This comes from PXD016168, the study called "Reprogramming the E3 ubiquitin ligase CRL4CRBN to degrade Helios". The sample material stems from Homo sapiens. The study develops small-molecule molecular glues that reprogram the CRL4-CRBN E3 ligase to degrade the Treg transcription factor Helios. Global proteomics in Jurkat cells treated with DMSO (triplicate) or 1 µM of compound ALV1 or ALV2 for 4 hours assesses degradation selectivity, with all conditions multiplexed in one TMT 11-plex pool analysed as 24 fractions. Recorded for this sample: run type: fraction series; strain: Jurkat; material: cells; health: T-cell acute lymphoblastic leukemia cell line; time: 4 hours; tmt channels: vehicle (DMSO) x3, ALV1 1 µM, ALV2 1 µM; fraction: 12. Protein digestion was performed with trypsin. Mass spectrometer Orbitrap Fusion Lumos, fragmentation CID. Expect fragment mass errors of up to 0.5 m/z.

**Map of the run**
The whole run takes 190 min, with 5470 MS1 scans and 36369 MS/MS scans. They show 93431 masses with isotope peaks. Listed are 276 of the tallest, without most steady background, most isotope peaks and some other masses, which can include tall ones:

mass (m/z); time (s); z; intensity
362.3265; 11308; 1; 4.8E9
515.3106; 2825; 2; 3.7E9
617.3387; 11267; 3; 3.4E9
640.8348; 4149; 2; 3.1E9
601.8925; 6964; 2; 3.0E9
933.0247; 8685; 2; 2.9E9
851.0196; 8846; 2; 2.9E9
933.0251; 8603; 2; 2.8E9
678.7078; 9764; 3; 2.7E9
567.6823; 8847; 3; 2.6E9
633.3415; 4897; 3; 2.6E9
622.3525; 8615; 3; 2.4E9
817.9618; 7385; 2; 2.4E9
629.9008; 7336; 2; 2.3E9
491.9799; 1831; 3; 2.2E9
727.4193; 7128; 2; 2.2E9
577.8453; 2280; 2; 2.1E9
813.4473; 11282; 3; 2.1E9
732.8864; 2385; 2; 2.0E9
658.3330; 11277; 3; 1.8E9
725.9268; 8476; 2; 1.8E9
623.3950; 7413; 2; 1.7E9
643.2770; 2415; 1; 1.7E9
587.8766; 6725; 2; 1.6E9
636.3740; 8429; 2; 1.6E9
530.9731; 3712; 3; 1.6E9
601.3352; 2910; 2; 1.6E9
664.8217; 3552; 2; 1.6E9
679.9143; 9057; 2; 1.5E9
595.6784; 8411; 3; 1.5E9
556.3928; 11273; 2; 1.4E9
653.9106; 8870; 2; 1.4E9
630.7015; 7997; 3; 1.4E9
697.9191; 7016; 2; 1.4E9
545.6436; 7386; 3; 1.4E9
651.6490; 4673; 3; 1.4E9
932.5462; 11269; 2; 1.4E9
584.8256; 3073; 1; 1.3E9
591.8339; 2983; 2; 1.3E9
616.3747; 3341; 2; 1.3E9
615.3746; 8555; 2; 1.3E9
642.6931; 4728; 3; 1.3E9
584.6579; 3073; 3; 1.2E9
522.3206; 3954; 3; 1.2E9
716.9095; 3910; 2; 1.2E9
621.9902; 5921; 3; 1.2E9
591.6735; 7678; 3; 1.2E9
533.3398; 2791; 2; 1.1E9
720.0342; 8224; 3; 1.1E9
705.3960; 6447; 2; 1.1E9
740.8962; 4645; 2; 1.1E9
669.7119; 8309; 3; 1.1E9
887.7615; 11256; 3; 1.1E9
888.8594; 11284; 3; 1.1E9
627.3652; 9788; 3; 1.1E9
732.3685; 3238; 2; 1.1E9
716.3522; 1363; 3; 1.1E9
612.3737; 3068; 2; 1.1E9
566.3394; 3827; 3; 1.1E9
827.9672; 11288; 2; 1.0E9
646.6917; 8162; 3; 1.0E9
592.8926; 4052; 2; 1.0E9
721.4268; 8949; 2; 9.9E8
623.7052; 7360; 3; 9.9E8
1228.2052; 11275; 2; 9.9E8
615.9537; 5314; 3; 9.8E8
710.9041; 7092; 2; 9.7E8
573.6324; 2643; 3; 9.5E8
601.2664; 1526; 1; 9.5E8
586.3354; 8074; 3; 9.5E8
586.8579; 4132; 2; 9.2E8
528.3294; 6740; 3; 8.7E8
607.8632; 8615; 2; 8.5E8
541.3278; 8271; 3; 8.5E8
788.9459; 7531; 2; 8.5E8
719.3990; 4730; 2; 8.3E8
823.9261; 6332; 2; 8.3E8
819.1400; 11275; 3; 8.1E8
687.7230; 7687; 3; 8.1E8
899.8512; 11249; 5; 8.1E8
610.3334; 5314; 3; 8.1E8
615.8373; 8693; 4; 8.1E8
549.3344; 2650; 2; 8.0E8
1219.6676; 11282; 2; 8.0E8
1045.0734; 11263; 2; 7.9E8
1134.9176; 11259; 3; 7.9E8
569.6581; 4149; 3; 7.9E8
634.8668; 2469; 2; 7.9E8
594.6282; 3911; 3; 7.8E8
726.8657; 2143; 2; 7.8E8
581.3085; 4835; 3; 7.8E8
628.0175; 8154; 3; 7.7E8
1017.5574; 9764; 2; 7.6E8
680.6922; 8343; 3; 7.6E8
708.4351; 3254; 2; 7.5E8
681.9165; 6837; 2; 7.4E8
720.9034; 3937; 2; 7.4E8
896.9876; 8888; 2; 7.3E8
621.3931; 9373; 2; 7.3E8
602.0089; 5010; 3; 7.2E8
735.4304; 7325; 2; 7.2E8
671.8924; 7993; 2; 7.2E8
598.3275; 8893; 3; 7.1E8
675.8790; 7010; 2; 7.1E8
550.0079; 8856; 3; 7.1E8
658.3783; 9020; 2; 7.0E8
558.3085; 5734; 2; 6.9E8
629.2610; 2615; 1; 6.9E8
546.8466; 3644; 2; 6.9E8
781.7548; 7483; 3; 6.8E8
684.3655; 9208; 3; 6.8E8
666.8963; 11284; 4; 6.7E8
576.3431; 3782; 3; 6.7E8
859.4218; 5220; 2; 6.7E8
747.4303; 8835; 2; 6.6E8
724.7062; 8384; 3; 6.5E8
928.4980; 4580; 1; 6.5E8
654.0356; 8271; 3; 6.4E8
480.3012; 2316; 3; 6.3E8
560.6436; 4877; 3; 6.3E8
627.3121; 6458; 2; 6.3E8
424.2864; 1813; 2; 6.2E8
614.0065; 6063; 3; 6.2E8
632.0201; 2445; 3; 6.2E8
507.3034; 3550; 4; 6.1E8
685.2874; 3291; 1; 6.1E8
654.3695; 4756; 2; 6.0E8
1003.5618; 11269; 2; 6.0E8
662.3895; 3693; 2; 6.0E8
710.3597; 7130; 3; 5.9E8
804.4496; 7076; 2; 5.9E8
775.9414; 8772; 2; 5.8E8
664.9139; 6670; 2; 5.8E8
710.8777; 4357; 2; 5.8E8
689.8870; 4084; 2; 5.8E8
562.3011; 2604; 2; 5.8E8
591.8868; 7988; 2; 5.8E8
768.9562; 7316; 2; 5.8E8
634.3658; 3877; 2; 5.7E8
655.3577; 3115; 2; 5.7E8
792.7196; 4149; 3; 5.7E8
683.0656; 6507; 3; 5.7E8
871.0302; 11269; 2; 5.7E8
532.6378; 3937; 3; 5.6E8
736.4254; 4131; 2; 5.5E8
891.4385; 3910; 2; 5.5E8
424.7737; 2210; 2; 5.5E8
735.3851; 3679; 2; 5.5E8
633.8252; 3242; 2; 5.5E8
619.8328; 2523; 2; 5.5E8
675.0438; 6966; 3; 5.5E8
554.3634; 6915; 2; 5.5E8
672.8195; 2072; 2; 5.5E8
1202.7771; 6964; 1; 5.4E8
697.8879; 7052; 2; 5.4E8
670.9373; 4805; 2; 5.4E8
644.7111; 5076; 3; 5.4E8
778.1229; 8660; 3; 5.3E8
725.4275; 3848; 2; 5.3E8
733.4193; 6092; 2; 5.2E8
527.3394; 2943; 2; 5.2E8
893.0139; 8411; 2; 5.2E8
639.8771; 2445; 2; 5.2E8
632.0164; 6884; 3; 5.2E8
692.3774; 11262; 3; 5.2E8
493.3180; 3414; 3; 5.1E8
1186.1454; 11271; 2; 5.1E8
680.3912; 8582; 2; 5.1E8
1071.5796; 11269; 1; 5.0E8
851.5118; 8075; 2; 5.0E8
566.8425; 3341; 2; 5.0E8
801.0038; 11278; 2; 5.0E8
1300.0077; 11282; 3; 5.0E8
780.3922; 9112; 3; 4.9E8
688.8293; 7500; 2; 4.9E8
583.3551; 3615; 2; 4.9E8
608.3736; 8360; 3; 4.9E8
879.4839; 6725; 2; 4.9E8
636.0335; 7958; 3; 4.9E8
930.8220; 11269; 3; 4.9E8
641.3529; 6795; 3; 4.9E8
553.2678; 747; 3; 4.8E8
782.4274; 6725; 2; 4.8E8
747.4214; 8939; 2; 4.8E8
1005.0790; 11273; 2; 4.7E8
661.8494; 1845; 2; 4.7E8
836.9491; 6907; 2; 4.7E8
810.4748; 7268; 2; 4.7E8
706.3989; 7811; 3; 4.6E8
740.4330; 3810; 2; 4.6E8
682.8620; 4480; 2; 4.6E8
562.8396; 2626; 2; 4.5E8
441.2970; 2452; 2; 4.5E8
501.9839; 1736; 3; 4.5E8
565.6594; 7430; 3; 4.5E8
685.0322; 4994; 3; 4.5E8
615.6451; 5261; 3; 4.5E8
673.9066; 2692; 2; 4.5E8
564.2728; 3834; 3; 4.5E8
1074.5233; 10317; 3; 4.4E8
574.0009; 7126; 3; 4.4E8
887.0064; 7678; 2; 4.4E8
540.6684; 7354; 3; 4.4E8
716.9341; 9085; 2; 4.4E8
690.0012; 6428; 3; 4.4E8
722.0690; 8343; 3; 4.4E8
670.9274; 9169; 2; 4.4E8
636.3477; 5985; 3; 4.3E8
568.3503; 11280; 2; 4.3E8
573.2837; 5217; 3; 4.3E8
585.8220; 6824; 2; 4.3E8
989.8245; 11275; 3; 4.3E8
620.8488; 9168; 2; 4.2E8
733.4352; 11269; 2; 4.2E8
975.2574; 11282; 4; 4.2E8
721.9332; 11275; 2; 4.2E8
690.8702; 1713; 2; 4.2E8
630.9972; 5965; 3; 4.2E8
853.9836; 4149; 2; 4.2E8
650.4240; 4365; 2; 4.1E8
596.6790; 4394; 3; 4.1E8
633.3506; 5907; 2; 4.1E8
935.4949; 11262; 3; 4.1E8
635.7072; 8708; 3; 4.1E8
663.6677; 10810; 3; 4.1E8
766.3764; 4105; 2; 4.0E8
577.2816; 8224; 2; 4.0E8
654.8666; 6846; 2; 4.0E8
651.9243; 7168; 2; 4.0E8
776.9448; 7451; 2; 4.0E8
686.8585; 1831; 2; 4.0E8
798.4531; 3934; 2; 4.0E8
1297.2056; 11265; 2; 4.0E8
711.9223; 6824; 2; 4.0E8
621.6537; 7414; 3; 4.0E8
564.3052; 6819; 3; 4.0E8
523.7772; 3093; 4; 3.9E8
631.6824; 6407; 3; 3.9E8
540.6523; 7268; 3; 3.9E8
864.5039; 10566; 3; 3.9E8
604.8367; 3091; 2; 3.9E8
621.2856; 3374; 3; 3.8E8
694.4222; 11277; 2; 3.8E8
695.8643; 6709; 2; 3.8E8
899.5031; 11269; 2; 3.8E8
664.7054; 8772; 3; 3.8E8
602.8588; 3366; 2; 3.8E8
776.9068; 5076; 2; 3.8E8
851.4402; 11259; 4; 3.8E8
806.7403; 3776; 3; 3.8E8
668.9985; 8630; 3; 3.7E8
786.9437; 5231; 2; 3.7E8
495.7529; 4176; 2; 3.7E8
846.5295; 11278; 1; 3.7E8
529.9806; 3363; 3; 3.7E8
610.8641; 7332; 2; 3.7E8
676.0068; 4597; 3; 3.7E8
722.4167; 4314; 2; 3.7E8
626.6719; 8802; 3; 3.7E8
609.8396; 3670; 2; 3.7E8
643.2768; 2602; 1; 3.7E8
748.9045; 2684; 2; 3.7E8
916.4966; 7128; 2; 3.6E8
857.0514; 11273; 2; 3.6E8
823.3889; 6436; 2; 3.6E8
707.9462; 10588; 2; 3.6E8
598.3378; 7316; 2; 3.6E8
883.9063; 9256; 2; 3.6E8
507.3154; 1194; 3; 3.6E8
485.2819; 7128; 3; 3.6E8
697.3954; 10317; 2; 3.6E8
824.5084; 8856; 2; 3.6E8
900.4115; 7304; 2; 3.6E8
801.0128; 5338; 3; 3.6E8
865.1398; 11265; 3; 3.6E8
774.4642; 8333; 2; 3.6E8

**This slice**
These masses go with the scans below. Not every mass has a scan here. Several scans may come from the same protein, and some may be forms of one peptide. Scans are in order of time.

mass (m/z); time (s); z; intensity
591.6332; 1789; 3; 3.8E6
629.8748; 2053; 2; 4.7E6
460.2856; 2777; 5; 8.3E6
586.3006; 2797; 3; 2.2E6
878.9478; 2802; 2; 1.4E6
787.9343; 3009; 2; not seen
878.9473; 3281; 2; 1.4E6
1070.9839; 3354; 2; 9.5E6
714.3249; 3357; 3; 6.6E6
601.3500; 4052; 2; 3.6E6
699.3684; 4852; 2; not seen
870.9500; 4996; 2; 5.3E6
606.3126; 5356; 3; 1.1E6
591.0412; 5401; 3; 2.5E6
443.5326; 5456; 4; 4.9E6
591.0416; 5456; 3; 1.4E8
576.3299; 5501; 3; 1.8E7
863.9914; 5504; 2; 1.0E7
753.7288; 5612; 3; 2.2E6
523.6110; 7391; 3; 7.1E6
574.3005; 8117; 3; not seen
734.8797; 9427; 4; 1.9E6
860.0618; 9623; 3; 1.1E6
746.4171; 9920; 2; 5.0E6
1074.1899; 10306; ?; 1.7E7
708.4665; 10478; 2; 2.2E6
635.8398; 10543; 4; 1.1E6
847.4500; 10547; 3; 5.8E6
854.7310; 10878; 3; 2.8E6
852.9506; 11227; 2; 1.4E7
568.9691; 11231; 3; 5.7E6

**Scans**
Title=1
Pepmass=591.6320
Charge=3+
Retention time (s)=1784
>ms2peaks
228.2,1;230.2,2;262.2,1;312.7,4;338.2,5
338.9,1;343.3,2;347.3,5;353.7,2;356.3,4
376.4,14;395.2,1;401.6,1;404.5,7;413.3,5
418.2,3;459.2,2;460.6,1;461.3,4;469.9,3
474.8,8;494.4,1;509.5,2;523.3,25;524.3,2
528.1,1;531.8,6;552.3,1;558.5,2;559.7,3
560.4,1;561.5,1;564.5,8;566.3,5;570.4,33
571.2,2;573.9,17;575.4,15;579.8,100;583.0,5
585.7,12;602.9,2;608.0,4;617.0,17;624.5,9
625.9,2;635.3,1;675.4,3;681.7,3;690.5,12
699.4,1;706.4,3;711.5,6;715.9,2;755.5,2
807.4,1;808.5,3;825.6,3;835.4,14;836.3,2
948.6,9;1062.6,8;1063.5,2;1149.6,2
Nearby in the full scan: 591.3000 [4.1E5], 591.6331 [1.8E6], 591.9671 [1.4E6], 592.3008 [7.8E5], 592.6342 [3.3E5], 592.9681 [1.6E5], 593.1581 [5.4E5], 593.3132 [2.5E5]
Putative peptide: (+229.16)-EM(+15.99)EAELNSTM(+15.99)K(+229.16)
How sure: near certain
Source protein: E2F-associated phosphoprotein (EAPP, Q56P03)
Matched peaks:
- 312.7: y3^2
- 356.3: y4^2
- 376.4: y1
- 413.3: y5^2
- 418.2: b5^2
- 469.9: y6^2
- 474.8: b6^2
- 523.3: y2
- 524.3: y2+i
- 531.8: b7^2
- 566.3: b8-18^2
- 575.4: b8^2
- 585.7: prec-18^3
- 617.0: b9-18^2
- 624.5: y3
- 690.5: b10-18^2
- 706.4: b4
- 711.5: y4
- 808.5: y5-17
- 825.6: y5
- 835.4: b5
- 836.3: b5+i
- 948.6: b6
- 1062.6: b7
- 1063.5: b7+i
- 1149.6: b8

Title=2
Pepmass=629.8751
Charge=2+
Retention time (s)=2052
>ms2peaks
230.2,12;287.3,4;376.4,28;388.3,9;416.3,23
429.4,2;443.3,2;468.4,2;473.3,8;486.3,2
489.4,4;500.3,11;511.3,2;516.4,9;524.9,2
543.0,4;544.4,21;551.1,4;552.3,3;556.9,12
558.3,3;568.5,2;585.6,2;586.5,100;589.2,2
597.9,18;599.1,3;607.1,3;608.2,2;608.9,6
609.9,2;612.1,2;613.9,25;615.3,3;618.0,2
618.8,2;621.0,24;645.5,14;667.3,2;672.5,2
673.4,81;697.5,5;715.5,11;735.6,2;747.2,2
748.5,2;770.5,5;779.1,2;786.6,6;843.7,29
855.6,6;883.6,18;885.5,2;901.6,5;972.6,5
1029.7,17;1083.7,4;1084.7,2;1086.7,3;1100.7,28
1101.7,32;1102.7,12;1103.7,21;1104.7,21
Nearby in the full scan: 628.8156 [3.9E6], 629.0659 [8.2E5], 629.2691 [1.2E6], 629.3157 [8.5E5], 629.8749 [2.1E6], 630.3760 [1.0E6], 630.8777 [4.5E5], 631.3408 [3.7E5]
Putative peptide: (+229.16)-GEGAEPLK(+229.16)
How sure: near certain
Source protein: Endonuclease III-like protein 1 (NTHL1, P78549)
Matched peaks:
- 287.3: b1
- 376.4: y1
- 388.3: a2
- 416.3: b2
- 473.3: b3
- 489.4: y2
- 516.4: a4
- 544.4: b4
- 568.5: y3-18
- 586.5: y3
- 621.0: prec-18^2
- 645.5: a5
- 673.4: b5
- 697.5: y4-18
- 715.5: y4
- 770.5: b6
- 786.6: y5
- 843.7: y6
- 855.6: a7
- 883.6: b7
- 972.6: y7

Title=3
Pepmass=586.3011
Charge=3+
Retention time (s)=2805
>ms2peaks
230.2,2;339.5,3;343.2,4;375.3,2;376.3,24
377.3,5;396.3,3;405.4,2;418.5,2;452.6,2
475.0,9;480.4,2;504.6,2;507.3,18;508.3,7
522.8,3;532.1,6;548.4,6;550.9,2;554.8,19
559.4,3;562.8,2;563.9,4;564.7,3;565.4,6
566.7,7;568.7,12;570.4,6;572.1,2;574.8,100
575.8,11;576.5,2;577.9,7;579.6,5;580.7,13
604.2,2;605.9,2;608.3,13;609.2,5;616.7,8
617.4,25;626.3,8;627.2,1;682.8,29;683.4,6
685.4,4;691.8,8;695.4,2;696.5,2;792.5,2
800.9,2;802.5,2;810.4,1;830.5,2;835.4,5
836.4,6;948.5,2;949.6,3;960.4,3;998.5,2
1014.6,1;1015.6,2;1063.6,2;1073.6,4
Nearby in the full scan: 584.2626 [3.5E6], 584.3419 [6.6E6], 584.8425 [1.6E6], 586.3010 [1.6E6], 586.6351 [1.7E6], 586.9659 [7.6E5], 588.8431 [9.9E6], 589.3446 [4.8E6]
Compared with scan 1, this peptide measures about 15.99 Da lighter. The peaks in common include that scan's b5, b6, b6^2 and y1. Moved by the same mass: scan 1's y2 to 507.3, y3 to 608.3, y4 to 695.4.
Putative peptide: (+229.16)-EM(+15.99)EAELNSTMK(+229.16)
How sure: near certain
Source protein: E2F-associated phosphoprotein (EAPP, Q56P03)
Matched peaks:
- 376.3: y1
- 377.3: y1+i
- 475.0: b6^2
- 507.3: y2
- 508.3: y2+i
- 574.8: b8^2
- 580.7: prec-18^3
- 608.3: y3
- 609.2: y3+i
- 682.8: b10-18^2 or b10-17^2
- 691.8: b10^2
- 695.4: y4
- 835.4: b5
- 948.5: b6

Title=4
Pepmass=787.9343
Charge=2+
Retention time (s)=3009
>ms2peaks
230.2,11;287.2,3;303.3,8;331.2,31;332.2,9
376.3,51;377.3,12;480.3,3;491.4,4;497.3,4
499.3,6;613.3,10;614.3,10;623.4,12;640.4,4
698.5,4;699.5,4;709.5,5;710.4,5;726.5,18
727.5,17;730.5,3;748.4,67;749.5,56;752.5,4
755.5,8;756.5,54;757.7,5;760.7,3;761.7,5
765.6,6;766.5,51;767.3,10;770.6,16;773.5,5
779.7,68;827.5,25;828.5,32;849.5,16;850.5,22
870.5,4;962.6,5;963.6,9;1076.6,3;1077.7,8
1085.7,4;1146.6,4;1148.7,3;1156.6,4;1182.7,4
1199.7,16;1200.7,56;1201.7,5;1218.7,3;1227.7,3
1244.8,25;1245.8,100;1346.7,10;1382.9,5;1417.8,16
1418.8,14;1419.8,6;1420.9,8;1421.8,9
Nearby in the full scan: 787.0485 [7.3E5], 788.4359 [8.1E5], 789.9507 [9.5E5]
Putative peptide: (+229.16)-TPANLTPC(+57.02)DK(+229.16)
How sure: near certain
Source protein: Isoform 4 of Cell cycle regulator of non-homologous end joining (CYREN, Q9BWK5-4)
Matched peaks:
- 303.3: a1
- 331.2: b1
- 376.3: y1
- 377.3: y1+i
- 491.4: y2
- 499.3: b3
- 613.3: b4
- 698.5: a5
- 709.5: b5-17
- 726.5: b5
- 730.5: y4-18
- 748.4: y4
- 827.5: b6
- 849.5: y5
- 962.6: y6
- 1076.6: y7
- 1182.7: b9-17
- 1199.7: b9
- 1227.7: y9-17
- 1244.8: y9

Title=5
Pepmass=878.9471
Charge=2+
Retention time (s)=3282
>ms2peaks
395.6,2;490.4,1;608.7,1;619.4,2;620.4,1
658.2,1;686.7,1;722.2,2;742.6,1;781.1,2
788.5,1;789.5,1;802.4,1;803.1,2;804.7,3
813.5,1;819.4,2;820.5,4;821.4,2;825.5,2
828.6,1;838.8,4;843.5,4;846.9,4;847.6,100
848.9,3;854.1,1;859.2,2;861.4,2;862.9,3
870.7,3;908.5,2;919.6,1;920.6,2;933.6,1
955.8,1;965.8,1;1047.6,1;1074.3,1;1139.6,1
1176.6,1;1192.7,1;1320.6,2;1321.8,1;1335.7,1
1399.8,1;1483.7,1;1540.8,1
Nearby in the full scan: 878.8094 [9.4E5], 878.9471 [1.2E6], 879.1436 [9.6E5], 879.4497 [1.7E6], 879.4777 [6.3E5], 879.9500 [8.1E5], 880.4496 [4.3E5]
Putative peptide: (+229.16)-EMEAELNSTM(+15.99)K(+229.16)
How sure: very likely
Source protein: E2F-associated phosphoprotein (EAPP, Q56P03)
Matched peaks:
- 819.4: b5

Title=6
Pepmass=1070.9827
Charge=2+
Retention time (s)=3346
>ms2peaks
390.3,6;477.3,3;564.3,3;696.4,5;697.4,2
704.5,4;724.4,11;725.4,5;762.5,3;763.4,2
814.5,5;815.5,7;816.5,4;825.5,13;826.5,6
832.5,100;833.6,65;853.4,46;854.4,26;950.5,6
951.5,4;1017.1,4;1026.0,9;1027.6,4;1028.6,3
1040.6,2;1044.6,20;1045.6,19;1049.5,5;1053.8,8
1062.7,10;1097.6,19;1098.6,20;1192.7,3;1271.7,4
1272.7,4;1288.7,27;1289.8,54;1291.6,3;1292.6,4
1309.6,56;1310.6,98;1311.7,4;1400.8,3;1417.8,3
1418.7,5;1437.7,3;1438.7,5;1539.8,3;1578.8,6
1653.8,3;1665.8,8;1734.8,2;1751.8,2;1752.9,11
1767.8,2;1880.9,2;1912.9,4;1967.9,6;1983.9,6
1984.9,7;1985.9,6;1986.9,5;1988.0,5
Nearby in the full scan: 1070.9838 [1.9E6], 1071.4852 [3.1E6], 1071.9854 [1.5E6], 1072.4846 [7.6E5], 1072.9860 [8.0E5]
Putative peptide: (+229.16)-C(+57.02)SSC(+57.02)EPFPDGATNNLSR
How sure: near certain
Source protein: B-cell lymphoma/leukemia 10 (BCL10, O95999)
Matched peaks:
- 390.3: b1
- 477.3: b2
- 564.3: b3
- 696.4: a4
- 704.5: y6
- 724.4: b4
- 725.4: b4+i
- 814.5: y8-18
- 815.5: y8-17
- 816.5: y8-17+i
- 825.5: a5
- 832.5: y8
- 833.6: y8+i
- 853.4: b5
- 854.4: b5+i
- 950.5: b6
- 951.5: b6+i
- 1027.6: y10-17
- 1028.6: y10-17+i
- 1044.6: y10
- 1097.6: b7
- 1271.7: y12-17
- 1272.7: y12-17+i
- 1288.7: y12
- 1291.6: b9-18
- 1292.6: b9-17
- 1309.6: b9
- 1400.8: y13-17
- 1417.8: y13
- 1437.7: b11
- 1734.8: y16-17
- 1751.8: y16

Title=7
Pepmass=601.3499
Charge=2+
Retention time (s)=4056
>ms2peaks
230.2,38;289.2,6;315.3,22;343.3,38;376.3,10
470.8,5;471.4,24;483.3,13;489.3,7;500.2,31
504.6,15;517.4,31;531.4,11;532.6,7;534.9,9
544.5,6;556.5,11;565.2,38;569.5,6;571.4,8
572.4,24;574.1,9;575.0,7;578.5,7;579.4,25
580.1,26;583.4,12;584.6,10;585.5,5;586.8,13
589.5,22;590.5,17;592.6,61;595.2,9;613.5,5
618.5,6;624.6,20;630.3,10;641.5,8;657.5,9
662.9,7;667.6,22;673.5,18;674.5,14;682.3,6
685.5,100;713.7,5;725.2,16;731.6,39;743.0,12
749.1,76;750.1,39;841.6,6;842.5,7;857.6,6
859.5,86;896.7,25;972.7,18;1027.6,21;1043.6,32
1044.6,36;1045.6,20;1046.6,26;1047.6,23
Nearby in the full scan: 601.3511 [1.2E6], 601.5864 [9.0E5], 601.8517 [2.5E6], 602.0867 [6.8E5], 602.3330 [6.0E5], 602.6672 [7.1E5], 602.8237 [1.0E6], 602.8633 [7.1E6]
Putative peptide: (+229.16)-IQTLPNMR
How sure: near certain
Source protein: Apoptosis-stimulating of p53 protein 2 (TP53BP2, Q13625)
Matched peaks:
- 289.2: y2-17
- 315.3: a1
- 343.3: b1
- 471.4: b2
- 500.2: y4-17
- 517.4: y4
- 544.5: a3
- 572.4: b3
- 592.6: prec-18^2
- 630.3: y5
- 657.5: a4
- 685.5: b4
- 731.6: y6
- 841.6: y7-18
- 842.5: y7-17
- 859.5: y7
- 896.7: b6
- 1027.6: b7

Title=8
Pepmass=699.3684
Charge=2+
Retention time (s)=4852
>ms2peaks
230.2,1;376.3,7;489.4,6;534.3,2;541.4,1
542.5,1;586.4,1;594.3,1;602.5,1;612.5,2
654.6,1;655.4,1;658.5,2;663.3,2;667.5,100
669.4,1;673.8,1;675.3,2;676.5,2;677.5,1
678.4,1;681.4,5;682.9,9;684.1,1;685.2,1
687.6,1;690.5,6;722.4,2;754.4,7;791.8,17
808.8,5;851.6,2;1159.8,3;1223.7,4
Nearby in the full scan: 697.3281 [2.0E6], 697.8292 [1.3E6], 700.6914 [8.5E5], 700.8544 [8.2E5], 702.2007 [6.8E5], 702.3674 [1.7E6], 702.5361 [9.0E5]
Putative peptide: (+229.16)-AM(+15.99)VEFATLDR
How sure: very likely
Source protein: E3 SUMO-protein ligase NSE2 (NSMCE2, Q96MF7)
Matched peaks:
- 690.5: prec-18^2
- 1223.7: b9

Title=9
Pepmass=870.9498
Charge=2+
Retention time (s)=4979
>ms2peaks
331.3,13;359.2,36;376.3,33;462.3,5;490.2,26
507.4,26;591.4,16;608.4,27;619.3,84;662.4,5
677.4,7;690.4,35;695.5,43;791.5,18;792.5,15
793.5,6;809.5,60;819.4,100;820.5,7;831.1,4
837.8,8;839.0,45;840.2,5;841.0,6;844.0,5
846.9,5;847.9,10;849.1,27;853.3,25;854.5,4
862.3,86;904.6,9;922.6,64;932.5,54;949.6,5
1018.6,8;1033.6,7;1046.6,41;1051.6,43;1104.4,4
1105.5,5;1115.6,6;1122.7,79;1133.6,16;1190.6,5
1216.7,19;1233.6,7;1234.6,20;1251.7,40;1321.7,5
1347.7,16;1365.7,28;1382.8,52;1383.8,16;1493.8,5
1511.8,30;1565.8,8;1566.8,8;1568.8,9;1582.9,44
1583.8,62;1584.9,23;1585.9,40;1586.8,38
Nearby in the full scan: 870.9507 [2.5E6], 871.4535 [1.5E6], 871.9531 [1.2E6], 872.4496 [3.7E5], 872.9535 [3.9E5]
Compared with scan 3, the neutral mass is about 16.00 Da lighter. Recurring here: that scan's y1, y2, y3 and y4. Shifted by that mass: that scan's b5 to 819.4, b6 to 932.5.
Putative peptide: (+229.16)-EMEAELNSTMK(+229.16)
How sure: near certain
Source protein: E2F-associated phosphoprotein (EAPP, Q56P03)
Matched peaks:
- 331.3: a1
- 359.2: b1
- 376.3: y1
- 462.3: a2
- 490.2: b2
- 507.4: y2
- 591.4: a3
- 608.4: y3
- 619.3: b3
- 662.4: a4
- 677.4: y4-18
- 690.4: b4
- 695.5: y4
- 791.5: y5-18
- 809.5: y5
- 819.4: b5
- 820.5: b5+i
- 862.3: prec-18^2
- 904.6: y6-18 or a6
- 922.6: y6
- 932.5: b6
- 1018.6: a7
- 1033.6: y7-18
- 1046.6: b7
- 1051.6: y7
- 1115.6: b8-18
- 1122.7: y8
- 1133.6: b8
- 1216.7: b9-18
- 1233.6: y9-18
- 1234.6: b9
- 1251.7: y9
- 1347.7: b10-18
- 1365.7: b10
- 1382.8: y10
- 1383.8: y10+i

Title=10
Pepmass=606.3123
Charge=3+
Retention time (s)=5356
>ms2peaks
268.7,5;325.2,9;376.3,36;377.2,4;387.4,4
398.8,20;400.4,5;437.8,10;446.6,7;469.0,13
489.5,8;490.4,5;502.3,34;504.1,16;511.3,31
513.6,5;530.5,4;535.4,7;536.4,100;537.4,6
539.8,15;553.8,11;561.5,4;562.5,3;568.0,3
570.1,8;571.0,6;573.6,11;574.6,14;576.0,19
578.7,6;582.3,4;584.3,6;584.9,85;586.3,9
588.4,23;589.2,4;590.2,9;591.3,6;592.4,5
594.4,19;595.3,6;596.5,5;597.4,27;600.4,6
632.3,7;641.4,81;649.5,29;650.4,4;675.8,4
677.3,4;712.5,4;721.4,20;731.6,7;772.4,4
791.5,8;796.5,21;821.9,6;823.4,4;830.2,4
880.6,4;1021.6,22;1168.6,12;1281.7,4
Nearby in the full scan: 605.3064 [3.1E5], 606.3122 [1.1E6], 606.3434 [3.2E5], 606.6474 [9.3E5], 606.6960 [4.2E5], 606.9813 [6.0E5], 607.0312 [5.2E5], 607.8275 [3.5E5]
Putative peptide: (+229.16)-ESPTM(+15.99)TEFLC(+57.02)K(+229.16)
How sure: near certain
Source protein: 1-acyl-sn-glycerol-3-phosphate acyltransferase epsilon (AGPAT5, Q9NUQ2)
Matched peaks:
- 268.7: y2^2
- 325.2: y3^2
- 376.3: y1
- 377.2: y1+i
- 387.4: b5-18^2
- 398.8: y4^2
- 437.8: b6-18^2
- 502.3: b7-18^2
- 511.3: b7^2
- 536.4: y2
- 537.4: y2+i
- 576.0: b8-18^2
- 584.9: b8^2
- 641.4: b9^2
- 649.5: y3
- 650.4: y3+i
- 712.5: b10-18^2
- 791.5: b5
- 796.5: y4
- 1021.6: b7
- 1168.6: b8
- 1281.7: b9

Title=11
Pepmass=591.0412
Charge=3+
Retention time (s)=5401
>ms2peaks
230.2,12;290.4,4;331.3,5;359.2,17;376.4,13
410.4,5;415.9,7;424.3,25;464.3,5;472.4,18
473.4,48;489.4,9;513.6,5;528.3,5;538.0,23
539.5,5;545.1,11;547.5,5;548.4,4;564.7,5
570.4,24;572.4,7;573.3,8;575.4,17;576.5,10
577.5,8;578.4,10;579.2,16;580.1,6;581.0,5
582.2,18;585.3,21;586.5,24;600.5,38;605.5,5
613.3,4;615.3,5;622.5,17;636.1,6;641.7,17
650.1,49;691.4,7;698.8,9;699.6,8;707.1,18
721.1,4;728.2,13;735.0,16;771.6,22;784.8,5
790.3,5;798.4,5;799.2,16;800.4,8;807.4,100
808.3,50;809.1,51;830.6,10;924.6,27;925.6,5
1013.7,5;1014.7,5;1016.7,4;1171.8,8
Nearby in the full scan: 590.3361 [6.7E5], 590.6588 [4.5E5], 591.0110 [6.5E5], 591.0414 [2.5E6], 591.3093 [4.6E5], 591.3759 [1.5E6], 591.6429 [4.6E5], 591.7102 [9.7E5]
Putative peptide: (+229.16)-EIQPPFK(+229.16)PK(+229.16)
How sure: near certain
Source protein: Protein kinase C alpha type (PRKCA, P17252)
Matched peaks:
- 331.3: a1
- 359.2: b1 or y5^3
- 376.4: y1
- 415.9: y3^2
- 472.4: b2
- 473.4: y2
- 489.4: y4^2
- 538.0: y5^2
- 572.4: a3
- 585.3: prec-18^3
- 586.5: y6^2
- 600.5: b3
- 650.1: b7^2
- 698.8: b8^2
- 707.1: y8^2
- 830.6: y3
- 924.6: b6-17
- 925.6: b6-17+i
- 1171.8: y6

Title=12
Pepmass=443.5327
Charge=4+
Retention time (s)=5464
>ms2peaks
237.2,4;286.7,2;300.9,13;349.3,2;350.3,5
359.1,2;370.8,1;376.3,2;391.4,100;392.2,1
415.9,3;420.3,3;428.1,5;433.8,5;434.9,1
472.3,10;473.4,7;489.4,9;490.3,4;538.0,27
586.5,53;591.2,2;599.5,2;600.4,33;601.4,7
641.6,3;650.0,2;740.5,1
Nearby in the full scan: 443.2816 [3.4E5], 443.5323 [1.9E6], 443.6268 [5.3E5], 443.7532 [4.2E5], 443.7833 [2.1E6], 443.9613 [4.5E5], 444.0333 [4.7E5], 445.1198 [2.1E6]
The same neutral mass as scan 11, at another charge. Shared peaks include scan 11's b2, b3, b7^2, y1, y3^2, y4^2, y5^2 and y6^2.
Putative peptide: (+229.16)-EIQPPFK(+229.16)PK(+229.16)
How sure: near certain
Source protein: Protein kinase C alpha type (PRKCA, P17252)
Matched peaks:
- 300.9: b3^2
- 349.3: b4^2
- 376.3: y1
- 391.4: y6^3
- 415.9: y3^2
- 472.3: b2
- 489.4: y4^2
- 538.0: y5^2
- 586.5: y6^2
- 600.4: b3
- 601.4: b3+i
- 650.0: b7^2

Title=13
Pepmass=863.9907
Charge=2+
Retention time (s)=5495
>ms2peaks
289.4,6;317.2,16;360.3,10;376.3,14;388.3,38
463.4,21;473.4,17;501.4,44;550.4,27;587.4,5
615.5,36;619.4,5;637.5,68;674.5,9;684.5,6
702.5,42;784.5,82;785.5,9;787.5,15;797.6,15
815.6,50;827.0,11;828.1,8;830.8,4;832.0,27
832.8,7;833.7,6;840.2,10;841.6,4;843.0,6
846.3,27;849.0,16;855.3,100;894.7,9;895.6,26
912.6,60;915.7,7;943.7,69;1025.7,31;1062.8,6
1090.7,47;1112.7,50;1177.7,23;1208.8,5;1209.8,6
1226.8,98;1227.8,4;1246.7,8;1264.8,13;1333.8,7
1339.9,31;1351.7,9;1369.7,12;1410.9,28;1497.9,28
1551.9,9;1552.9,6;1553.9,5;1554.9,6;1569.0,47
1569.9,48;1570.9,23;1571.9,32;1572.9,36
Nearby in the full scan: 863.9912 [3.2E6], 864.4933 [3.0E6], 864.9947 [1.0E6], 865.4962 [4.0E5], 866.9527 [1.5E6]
Putative peptide: (+229.16)-SAINSLQFSSSK(+229.16)
How sure: near certain
Source protein: Cell cycle checkpoint protein RAD17 (RAD17, O75943)
Matched peaks:
- 289.4: a1
- 317.2: b1
- 360.3: a2
- 376.3: y1
- 388.3: b2
- 463.4: y2
- 473.4: a3
- 501.4: b3
- 550.4: y3
- 587.4: a4
- 615.5: b4
- 619.4: y4-18
- 637.5: y4
- 674.5: a5
- 684.5: b5-18
- 702.5: b5
- 784.5: y5
- 785.5: y5+i
- 787.5: a6
- 797.6: b6-18
- 815.6: b6
- 855.3: prec-18^2
- 894.7: y6-18
- 895.6: y6-17
- 912.6: y6
- 915.7: a7
- 943.7: b7
- 1025.7: y7
- 1062.8: a8
- 1090.7: b8
- 1112.7: y8
- 1177.7: b9
- 1208.8: y9-18
- 1209.8: y9-17
- 1226.8: y9
- 1227.8: y9+i
- 1246.7: b10-18
- 1264.8: b10
- 1333.8: b11-18
- 1339.9: y10
- 1351.7: b11
- 1410.9: y11

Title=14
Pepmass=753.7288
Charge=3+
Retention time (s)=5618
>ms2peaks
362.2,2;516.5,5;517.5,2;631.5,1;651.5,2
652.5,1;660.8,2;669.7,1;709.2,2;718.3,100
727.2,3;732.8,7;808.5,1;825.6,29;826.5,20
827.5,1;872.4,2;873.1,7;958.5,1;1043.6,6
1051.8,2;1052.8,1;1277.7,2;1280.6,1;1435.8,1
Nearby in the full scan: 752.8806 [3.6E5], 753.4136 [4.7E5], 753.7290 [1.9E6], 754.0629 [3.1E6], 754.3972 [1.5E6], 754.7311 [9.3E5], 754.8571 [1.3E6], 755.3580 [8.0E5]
Putative peptide: (+229.16)-DGENVSMK(+229.16)DPPDLLDR
How sure: very likely
Source protein: Spermatid perinuclear RNA-binding protein (STRBP, Q96SI9)
Matched peaks:
- 516.5: y4
- 517.5: y4+i
- 660.8: b8^2
- 718.3: b9^2
- 825.6: y7

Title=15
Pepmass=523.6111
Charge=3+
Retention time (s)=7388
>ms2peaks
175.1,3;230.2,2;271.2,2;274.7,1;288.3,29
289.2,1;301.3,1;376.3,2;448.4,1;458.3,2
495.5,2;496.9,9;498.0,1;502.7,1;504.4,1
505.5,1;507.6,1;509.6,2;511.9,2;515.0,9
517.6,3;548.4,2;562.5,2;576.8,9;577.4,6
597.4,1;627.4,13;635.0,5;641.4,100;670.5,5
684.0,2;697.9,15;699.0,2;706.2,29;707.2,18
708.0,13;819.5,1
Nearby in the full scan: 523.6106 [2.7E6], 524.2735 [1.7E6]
Putative peptide: none found

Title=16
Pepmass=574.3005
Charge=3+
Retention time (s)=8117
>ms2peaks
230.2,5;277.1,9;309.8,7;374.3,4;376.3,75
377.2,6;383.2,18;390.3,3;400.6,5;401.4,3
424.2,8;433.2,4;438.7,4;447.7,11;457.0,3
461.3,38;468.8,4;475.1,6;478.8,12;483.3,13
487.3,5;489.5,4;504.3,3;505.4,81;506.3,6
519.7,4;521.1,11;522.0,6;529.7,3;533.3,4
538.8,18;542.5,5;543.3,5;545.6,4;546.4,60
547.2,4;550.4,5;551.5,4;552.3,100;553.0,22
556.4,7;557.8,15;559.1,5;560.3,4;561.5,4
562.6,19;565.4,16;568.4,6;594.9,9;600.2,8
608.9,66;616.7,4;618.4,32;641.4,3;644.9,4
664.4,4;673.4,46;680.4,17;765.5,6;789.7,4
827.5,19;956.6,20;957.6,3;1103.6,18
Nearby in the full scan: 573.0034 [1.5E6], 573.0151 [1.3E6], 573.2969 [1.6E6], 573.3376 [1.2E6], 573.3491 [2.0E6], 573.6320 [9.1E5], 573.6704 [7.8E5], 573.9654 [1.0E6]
Putative peptide: (+229.16)-SSEFFEM(+15.99)LEK(+229.16)
How sure: near certain
Source protein: Rap1 GTPase-activating protein 2 (RAP1GAP2, Q684P5)
Matched peaks:
- 309.8: y3^2
- 376.3: y1
- 377.2: y1+i
- 383.2: y4^2
- 447.7: y5^2
- 478.8: b6^2
- 487.3: y2-18
- 505.4: y2
- 506.3: y2+i
- 521.1: y6^2
- 533.3: b3
- 543.3: b7-18^2
- 552.3: b7^2
- 594.9: y7^2
- 608.9: b8^2
- 618.4: y3
- 664.4: b9-18^2
- 673.4: b9^2
- 680.4: b4
- 765.5: y4
- 827.5: b5
- 956.6: b6
- 957.6: b6+i
- 1103.6: b7

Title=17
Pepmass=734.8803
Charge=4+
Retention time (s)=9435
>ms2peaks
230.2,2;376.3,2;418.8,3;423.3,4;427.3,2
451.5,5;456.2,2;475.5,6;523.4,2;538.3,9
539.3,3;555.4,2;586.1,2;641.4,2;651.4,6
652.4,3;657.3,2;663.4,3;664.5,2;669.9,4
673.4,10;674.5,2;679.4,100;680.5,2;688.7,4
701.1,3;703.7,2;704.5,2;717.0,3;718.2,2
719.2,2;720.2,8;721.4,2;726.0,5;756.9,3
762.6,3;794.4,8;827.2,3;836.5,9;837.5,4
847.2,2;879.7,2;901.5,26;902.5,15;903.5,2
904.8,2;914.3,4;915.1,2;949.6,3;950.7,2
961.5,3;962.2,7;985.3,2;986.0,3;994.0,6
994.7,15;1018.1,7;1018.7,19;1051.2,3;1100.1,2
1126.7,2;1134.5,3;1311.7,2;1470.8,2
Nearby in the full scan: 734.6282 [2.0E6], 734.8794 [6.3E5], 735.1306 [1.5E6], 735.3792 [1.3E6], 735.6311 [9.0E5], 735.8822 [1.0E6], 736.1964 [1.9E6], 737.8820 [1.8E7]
Putative peptide: (+229.16)-VTENYLC(+57.02)K(+229.16)PEDNIYSIDFTR selected as M+1
How sure: near certain
Source protein: Protein unc-119 homolog B (UNC119B, A6NIH7)
Matched peaks:
- 423.3: y3
- 451.5: y7^2
- 538.3: y4
- 539.3: y4+i
- 651.4: y5
- 652.4: y5+i
- 673.4: b4
- 674.5: b4+i
- 679.4: b13^3
- 836.5: b5
- 837.5: b5+i
- 901.5: y7
- 902.5: y7+i
- 914.3: y13^2
- 949.6: b6
- 950.7: b6+i
- 961.5: b12^2
- 994.0: y14^2
- 1018.1: b13^2

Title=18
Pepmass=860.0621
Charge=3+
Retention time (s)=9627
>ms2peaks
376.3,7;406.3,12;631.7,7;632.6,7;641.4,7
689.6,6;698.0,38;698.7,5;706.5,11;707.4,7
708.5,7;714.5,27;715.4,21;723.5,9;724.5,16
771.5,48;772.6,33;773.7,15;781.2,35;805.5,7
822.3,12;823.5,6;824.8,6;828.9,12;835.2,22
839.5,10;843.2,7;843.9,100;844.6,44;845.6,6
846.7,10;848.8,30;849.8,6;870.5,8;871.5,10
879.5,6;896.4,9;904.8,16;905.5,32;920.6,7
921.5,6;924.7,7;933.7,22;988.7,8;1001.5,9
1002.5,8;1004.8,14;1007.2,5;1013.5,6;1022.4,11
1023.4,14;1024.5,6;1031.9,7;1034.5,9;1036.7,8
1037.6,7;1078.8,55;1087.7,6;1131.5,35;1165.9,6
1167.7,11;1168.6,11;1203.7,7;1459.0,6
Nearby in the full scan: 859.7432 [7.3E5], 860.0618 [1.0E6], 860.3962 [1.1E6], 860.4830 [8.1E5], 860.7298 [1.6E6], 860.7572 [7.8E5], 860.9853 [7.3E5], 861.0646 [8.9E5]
Putative peptide: (+229.16)-M(+15.99)DSEDSISSTIMDVDSTISSGR
How sure: very likely
Source protein: Zinc finger protein AEBP2 (AEBP2, Q6ZN18)
Matched peaks:
- 406.3: y4
- 706.5: b11^2
- 822.3: y8
- 835.2: y16^2
- 1023.4: b7
- 1024.5: b7+i
- 1036.7: y10
- 1167.7: y11

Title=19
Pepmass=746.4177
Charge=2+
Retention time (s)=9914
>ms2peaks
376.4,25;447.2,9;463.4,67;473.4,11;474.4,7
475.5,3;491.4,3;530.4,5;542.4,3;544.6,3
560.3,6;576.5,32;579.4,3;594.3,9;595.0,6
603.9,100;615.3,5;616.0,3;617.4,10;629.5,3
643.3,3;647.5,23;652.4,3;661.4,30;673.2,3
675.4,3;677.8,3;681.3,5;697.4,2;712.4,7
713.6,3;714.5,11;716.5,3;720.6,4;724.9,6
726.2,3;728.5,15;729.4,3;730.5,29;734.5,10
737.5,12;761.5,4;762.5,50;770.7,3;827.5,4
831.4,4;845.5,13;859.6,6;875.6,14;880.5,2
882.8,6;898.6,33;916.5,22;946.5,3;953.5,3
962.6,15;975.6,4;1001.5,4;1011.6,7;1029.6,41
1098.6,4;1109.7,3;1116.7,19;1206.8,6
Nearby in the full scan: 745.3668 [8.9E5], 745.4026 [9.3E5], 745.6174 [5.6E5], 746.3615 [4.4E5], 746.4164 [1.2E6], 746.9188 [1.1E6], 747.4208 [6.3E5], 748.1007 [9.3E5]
Putative peptide: GIDPFSLDALSK(+229.16)
How sure: near certain
Source protein: T-complex protein 1 subunit zeta (CCT6A, P40227)
Matched peaks:
- 376.4: y1
- 463.4: y2
- 530.4: b5
- 576.5: y3
- 603.9: y9^2
- 617.4: b6
- 629.5: y4-18
- 647.5: y4
- 661.4: y10^2
- 712.4: b7-18
- 713.6: b7-18+i
- 730.5: b7
- 737.5: prec-18^2
- 762.5: y5
- 827.5: b8-18
- 845.5: b8
- 875.6: y6
- 898.6: b9-18
- 916.5: b9
- 962.6: y7
- 1011.6: b10-18
- 1029.6: b10
- 1098.6: b11-18
- 1109.7: y8
- 1116.7: b11
- 1206.8: y9

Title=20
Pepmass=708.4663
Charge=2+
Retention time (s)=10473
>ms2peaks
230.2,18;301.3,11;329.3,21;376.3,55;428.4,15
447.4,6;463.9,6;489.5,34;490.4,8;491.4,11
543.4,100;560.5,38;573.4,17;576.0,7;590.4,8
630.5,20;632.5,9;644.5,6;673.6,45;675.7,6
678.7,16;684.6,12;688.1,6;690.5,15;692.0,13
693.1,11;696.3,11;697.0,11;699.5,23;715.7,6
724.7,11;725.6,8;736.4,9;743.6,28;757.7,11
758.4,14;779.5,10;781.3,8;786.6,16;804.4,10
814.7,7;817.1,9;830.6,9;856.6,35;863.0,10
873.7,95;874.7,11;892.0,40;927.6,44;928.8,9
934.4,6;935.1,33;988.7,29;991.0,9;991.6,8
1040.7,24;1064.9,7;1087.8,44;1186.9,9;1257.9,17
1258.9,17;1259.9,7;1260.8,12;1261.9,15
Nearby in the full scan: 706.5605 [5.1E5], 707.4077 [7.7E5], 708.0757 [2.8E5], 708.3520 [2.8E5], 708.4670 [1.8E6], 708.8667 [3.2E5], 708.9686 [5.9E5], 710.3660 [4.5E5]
Putative peptide: (+229.16)-VVDSILAIK(+229.16)
How sure: near certain
Source protein: T-complex protein 1 subunit zeta (CCT6A, P40227)
Matched peaks:
- 301.3: a1
- 329.3: b1
- 376.3: y1
- 428.4: b2
- 489.5: y2
- 490.4: y2+i
- 543.4: b3
- 560.5: y3
- 630.5: b4
- 673.6: y4
- 699.5: prec-18^2
- 715.7: a5
- 743.6: b5
- 786.6: y5
- 856.6: b6
- 873.7: y6
- 874.7: y6+i
- 927.6: b7
- 988.7: y7
- 1040.7: b8
- 1087.8: y8

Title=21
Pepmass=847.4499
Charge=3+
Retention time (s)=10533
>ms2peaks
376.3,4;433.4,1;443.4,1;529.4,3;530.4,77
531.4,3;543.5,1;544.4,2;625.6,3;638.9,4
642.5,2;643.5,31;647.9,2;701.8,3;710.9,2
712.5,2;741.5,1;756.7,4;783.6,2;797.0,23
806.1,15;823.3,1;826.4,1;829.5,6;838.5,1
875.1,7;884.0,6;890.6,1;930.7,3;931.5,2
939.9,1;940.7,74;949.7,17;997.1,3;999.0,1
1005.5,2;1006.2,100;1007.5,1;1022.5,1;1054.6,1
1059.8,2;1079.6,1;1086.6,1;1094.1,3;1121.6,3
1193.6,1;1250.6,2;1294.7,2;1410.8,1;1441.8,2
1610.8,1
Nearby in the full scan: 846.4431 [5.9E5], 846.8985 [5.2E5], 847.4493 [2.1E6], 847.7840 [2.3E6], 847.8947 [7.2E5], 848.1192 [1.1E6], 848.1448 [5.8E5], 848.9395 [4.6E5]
Putative peptide: (+229.16)-EVYQGSEVEC(+57.02)TVSSLLPGK(+229.16)
How sure: near certain
Source protein: Fibronectin type-III domain-containing protein 3A (FNDC3A, Q9Y2H6)
Matched peaks:
- 376.3: y1
- 530.4: y3
- 531.4: y3+i
- 625.6: y4-18
- 643.5: y4
- 756.7: y5
- 797.0: b12-18^2
- 806.1: b12^2
- 884.0: b14-18^2
- 930.7: y7
- 931.5: y7+i
- 940.7: b15-18^2
- 949.7: b15^2
- 997.1: b16-18^2
- 1005.5: b7-17
- 1006.2: b16^2
- 1022.5: b7
- 1121.6: b8
- 1250.6: b9
- 1410.8: b10
- 1610.8: b12

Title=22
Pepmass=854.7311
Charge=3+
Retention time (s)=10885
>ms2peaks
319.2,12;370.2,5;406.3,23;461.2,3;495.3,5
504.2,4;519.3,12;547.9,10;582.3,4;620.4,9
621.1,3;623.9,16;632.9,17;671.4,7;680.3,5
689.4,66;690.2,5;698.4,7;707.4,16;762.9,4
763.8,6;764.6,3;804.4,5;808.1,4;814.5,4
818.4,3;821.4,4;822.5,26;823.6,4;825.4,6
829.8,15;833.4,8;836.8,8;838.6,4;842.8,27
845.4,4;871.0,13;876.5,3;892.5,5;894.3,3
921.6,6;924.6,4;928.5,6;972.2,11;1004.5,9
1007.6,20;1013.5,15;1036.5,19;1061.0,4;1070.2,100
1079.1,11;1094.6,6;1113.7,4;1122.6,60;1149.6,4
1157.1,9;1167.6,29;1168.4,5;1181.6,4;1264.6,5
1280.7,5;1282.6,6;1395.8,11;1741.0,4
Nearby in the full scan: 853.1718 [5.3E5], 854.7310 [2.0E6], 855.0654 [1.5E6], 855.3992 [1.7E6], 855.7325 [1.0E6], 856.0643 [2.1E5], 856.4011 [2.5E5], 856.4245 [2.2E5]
Relative to scan 18, this peptide measures about 15.99 Da lighter. Shared peaks include that scan's y4, y8, y10 and y11. Shifted by that mass, divided by the ion's charge: that scan's b7 to 1007.6, b11^2 to 698.4.
Putative peptide: (+229.16)-MDSEDSISSTIMDVDSTISSGR
How sure: near certain
Source protein: Zinc finger protein AEBP2 (AEBP2, Q6ZN18)
Matched peaks:
- 319.2: y3
- 406.3: y4
- 519.3: y5
- 547.9: b8^2
- 620.4: y6
- 689.4: b11-18^2
- 698.4: b11^2
- 707.4: y7
- 763.8: b12^2
- 804.4: y8-18
- 821.4: b13^2
- 822.5: y8
- 823.6: y8+i
- 871.0: b14^2
- 876.5: b6-18
- 894.3: b6
- 921.6: y9
- 928.5: b15^2
- 972.2: b16^2
- 1007.6: b7
- 1013.5: b17-18^2
- 1036.5: y10
- 1070.2: b18-18^2
- 1079.1: b18^2
- 1094.6: b8
- 1113.7: b19-18^2
- 1122.6: b19^2
- 1149.6: y11-18
- 1157.1: b20-18^2
- 1167.6: y11
- 1168.4: y11+i
- 1181.6: b9
- 1264.6: b10-18
- 1280.7: y12
- 1282.6: b10
- 1395.8: b11

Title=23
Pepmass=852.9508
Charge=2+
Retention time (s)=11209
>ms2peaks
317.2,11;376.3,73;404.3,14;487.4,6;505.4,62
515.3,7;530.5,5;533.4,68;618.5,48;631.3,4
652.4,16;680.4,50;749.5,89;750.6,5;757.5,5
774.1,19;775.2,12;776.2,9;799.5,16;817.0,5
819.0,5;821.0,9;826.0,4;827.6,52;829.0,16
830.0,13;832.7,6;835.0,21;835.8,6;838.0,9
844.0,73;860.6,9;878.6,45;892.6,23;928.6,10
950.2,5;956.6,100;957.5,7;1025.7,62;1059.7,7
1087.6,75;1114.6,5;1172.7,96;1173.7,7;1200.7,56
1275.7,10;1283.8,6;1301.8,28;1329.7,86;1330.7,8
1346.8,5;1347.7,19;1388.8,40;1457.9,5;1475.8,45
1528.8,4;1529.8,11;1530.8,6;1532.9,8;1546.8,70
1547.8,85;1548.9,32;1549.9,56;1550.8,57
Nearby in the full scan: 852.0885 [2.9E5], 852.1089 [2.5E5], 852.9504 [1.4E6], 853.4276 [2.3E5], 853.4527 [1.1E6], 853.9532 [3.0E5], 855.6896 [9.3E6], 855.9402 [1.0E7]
Compared with scan 16, the neutral mass is about 15.99 Da lighter. Shared peaks include that scan's b3, b4, b5, b6 and y3. Moved by the same mass: that scan's b7 to 1087.6, y4 to 749.5.
Putative peptide: (+229.16)-SSEFFEMLEK(+229.16)
How sure: near certain
Source protein: Rap1 GTPase-activating protein 2 (RAP1GAP2, Q684P5)
Matched peaks:
- 317.2: b1
- 376.3: a2 or y1
- 404.3: b2
- 487.4: y2-18
- 505.4: y2 or a3
- 515.3: b3-18
- 533.4: b3
- 618.5: y3
- 652.4: a4
- 680.4: b4
- 749.5: y4
- 750.6: y4+i
- 799.5: a5
- 827.6: b5
- 844.0: prec-18^2
- 860.6: y5-18
- 878.6: y5
- 928.6: a6
- 956.6: b6
- 957.5: b6+i
- 1025.7: y6
- 1059.7: a7
- 1087.6: b7
- 1172.7: y7
- 1173.7: y7+i
- 1200.7: b8
- 1283.8: y8-18
- 1301.8: y8
- 1329.7: b9
- 1330.7: b9+i
- 1388.8: y9

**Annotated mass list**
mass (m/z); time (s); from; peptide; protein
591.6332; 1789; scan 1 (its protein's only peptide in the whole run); (+229.16)-EM(+15.99)EAELNSTM(+15.99)K(+229.16); EAPP (rests on one peptide)
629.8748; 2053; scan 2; (+229.16)-GEGAEPLK(+229.16); NTHL1
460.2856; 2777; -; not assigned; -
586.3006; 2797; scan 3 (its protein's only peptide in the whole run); (+229.16)-EM(+15.99)EAELNSTMK(+229.16); EAPP (rests on one peptide)
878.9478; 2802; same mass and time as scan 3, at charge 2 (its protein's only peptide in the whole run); (+229.16)-EM(+15.99)EAELNSTMK(+229.16); EAPP (rests on one peptide)
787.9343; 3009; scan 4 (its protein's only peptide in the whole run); (+229.16)-TPANLTPC(+57.02)DK(+229.16); CYREN (rests on one peptide)
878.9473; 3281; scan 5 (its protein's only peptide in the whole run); (+229.16)-EMEAELNSTM(+15.99)K(+229.16); EAPP (rests on one peptide)
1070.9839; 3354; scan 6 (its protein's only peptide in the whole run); (+229.16)-C(+57.02)SSC(+57.02)EPFPDGATNNLSR; BCL10 (rests on one peptide)
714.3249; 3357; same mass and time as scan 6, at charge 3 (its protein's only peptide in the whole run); (+229.16)-C(+57.02)SSC(+57.02)EPFPDGATNNLSR; BCL10 (rests on one peptide)
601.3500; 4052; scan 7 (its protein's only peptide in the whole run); (+229.16)-IQTLPNMR; TP53BP2 (rests on one peptide)
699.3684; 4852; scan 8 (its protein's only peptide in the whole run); (+229.16)-AM(+15.99)VEFATLDR; NSMCE2 (rests on one peptide)
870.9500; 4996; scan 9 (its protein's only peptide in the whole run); (+229.16)-EMEAELNSTMK(+229.16); EAPP (rests on one peptide)
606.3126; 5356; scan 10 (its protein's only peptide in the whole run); (+229.16)-ESPTM(+15.99)TEFLC(+57.02)K(+229.16); AGPAT5 (rests on one peptide)
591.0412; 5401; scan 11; (+229.16)-EIQPPFK(+229.16)PK(+229.16); PRKCA
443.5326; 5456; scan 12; (+229.16)-EIQPPFK(+229.16)PK(+229.16); PRKCA
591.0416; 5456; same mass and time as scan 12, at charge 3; (+229.16)-EIQPPFK(+229.16)PK(+229.16); PRKCA
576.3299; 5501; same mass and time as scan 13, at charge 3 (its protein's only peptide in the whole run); (+229.16)-SAINSLQFSSSK(+229.16); RAD17 (rests on one peptide)
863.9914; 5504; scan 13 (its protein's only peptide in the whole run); (+229.16)-SAINSLQFSSSK(+229.16); RAD17 (rests on one peptide)
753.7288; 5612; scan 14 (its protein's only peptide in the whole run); (+229.16)-DGENVSMK(+229.16)DPPDLLDR; STRBP (rests on one peptide)
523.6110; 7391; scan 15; not assigned; -
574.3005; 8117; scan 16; (+229.16)-SSEFFEM(+15.99)LEK(+229.16); RAP1GAP2
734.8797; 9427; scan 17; (+229.16)-VTENYLC(+57.02)K(+229.16)PEDNIYSIDFTR selected as M+1; UNC119B
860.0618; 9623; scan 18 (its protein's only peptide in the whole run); (+229.16)-M(+15.99)DSEDSISSTIMDVDSTISSGR; AEBP2 (rests on one peptide)
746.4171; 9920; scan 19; GIDPFSLDALSK(+229.16); CCT6A
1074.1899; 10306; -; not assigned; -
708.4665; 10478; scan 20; (+229.16)-VVDSILAIK(+229.16); CCT6A
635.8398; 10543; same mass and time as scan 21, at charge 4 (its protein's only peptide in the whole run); (+229.16)-EVYQGSEVEC(+57.02)TVSSLLPGK(+229.16); FNDC3A (rests on one peptide)
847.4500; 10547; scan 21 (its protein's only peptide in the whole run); (+229.16)-EVYQGSEVEC(+57.02)TVSSLLPGK(+229.16); FNDC3A (rests on one peptide)
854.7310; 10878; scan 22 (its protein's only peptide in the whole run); (+229.16)-MDSEDSISSTIMDVDSTISSGR; AEBP2 (rests on one peptide)
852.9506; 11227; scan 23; (+229.16)-SSEFFEMLEK(+229.16); RAP1GAP2
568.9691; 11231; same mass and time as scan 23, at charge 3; (+229.16)-SSEFFEMLEK(+229.16); RAP1GAP2

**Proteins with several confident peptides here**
- Scans 19 and 20: 2 peptides of T-complex protein 1 subunit zeta (CCT6A, P40227). These scans cover residues 172-180 and 296-307 of its 531 residues.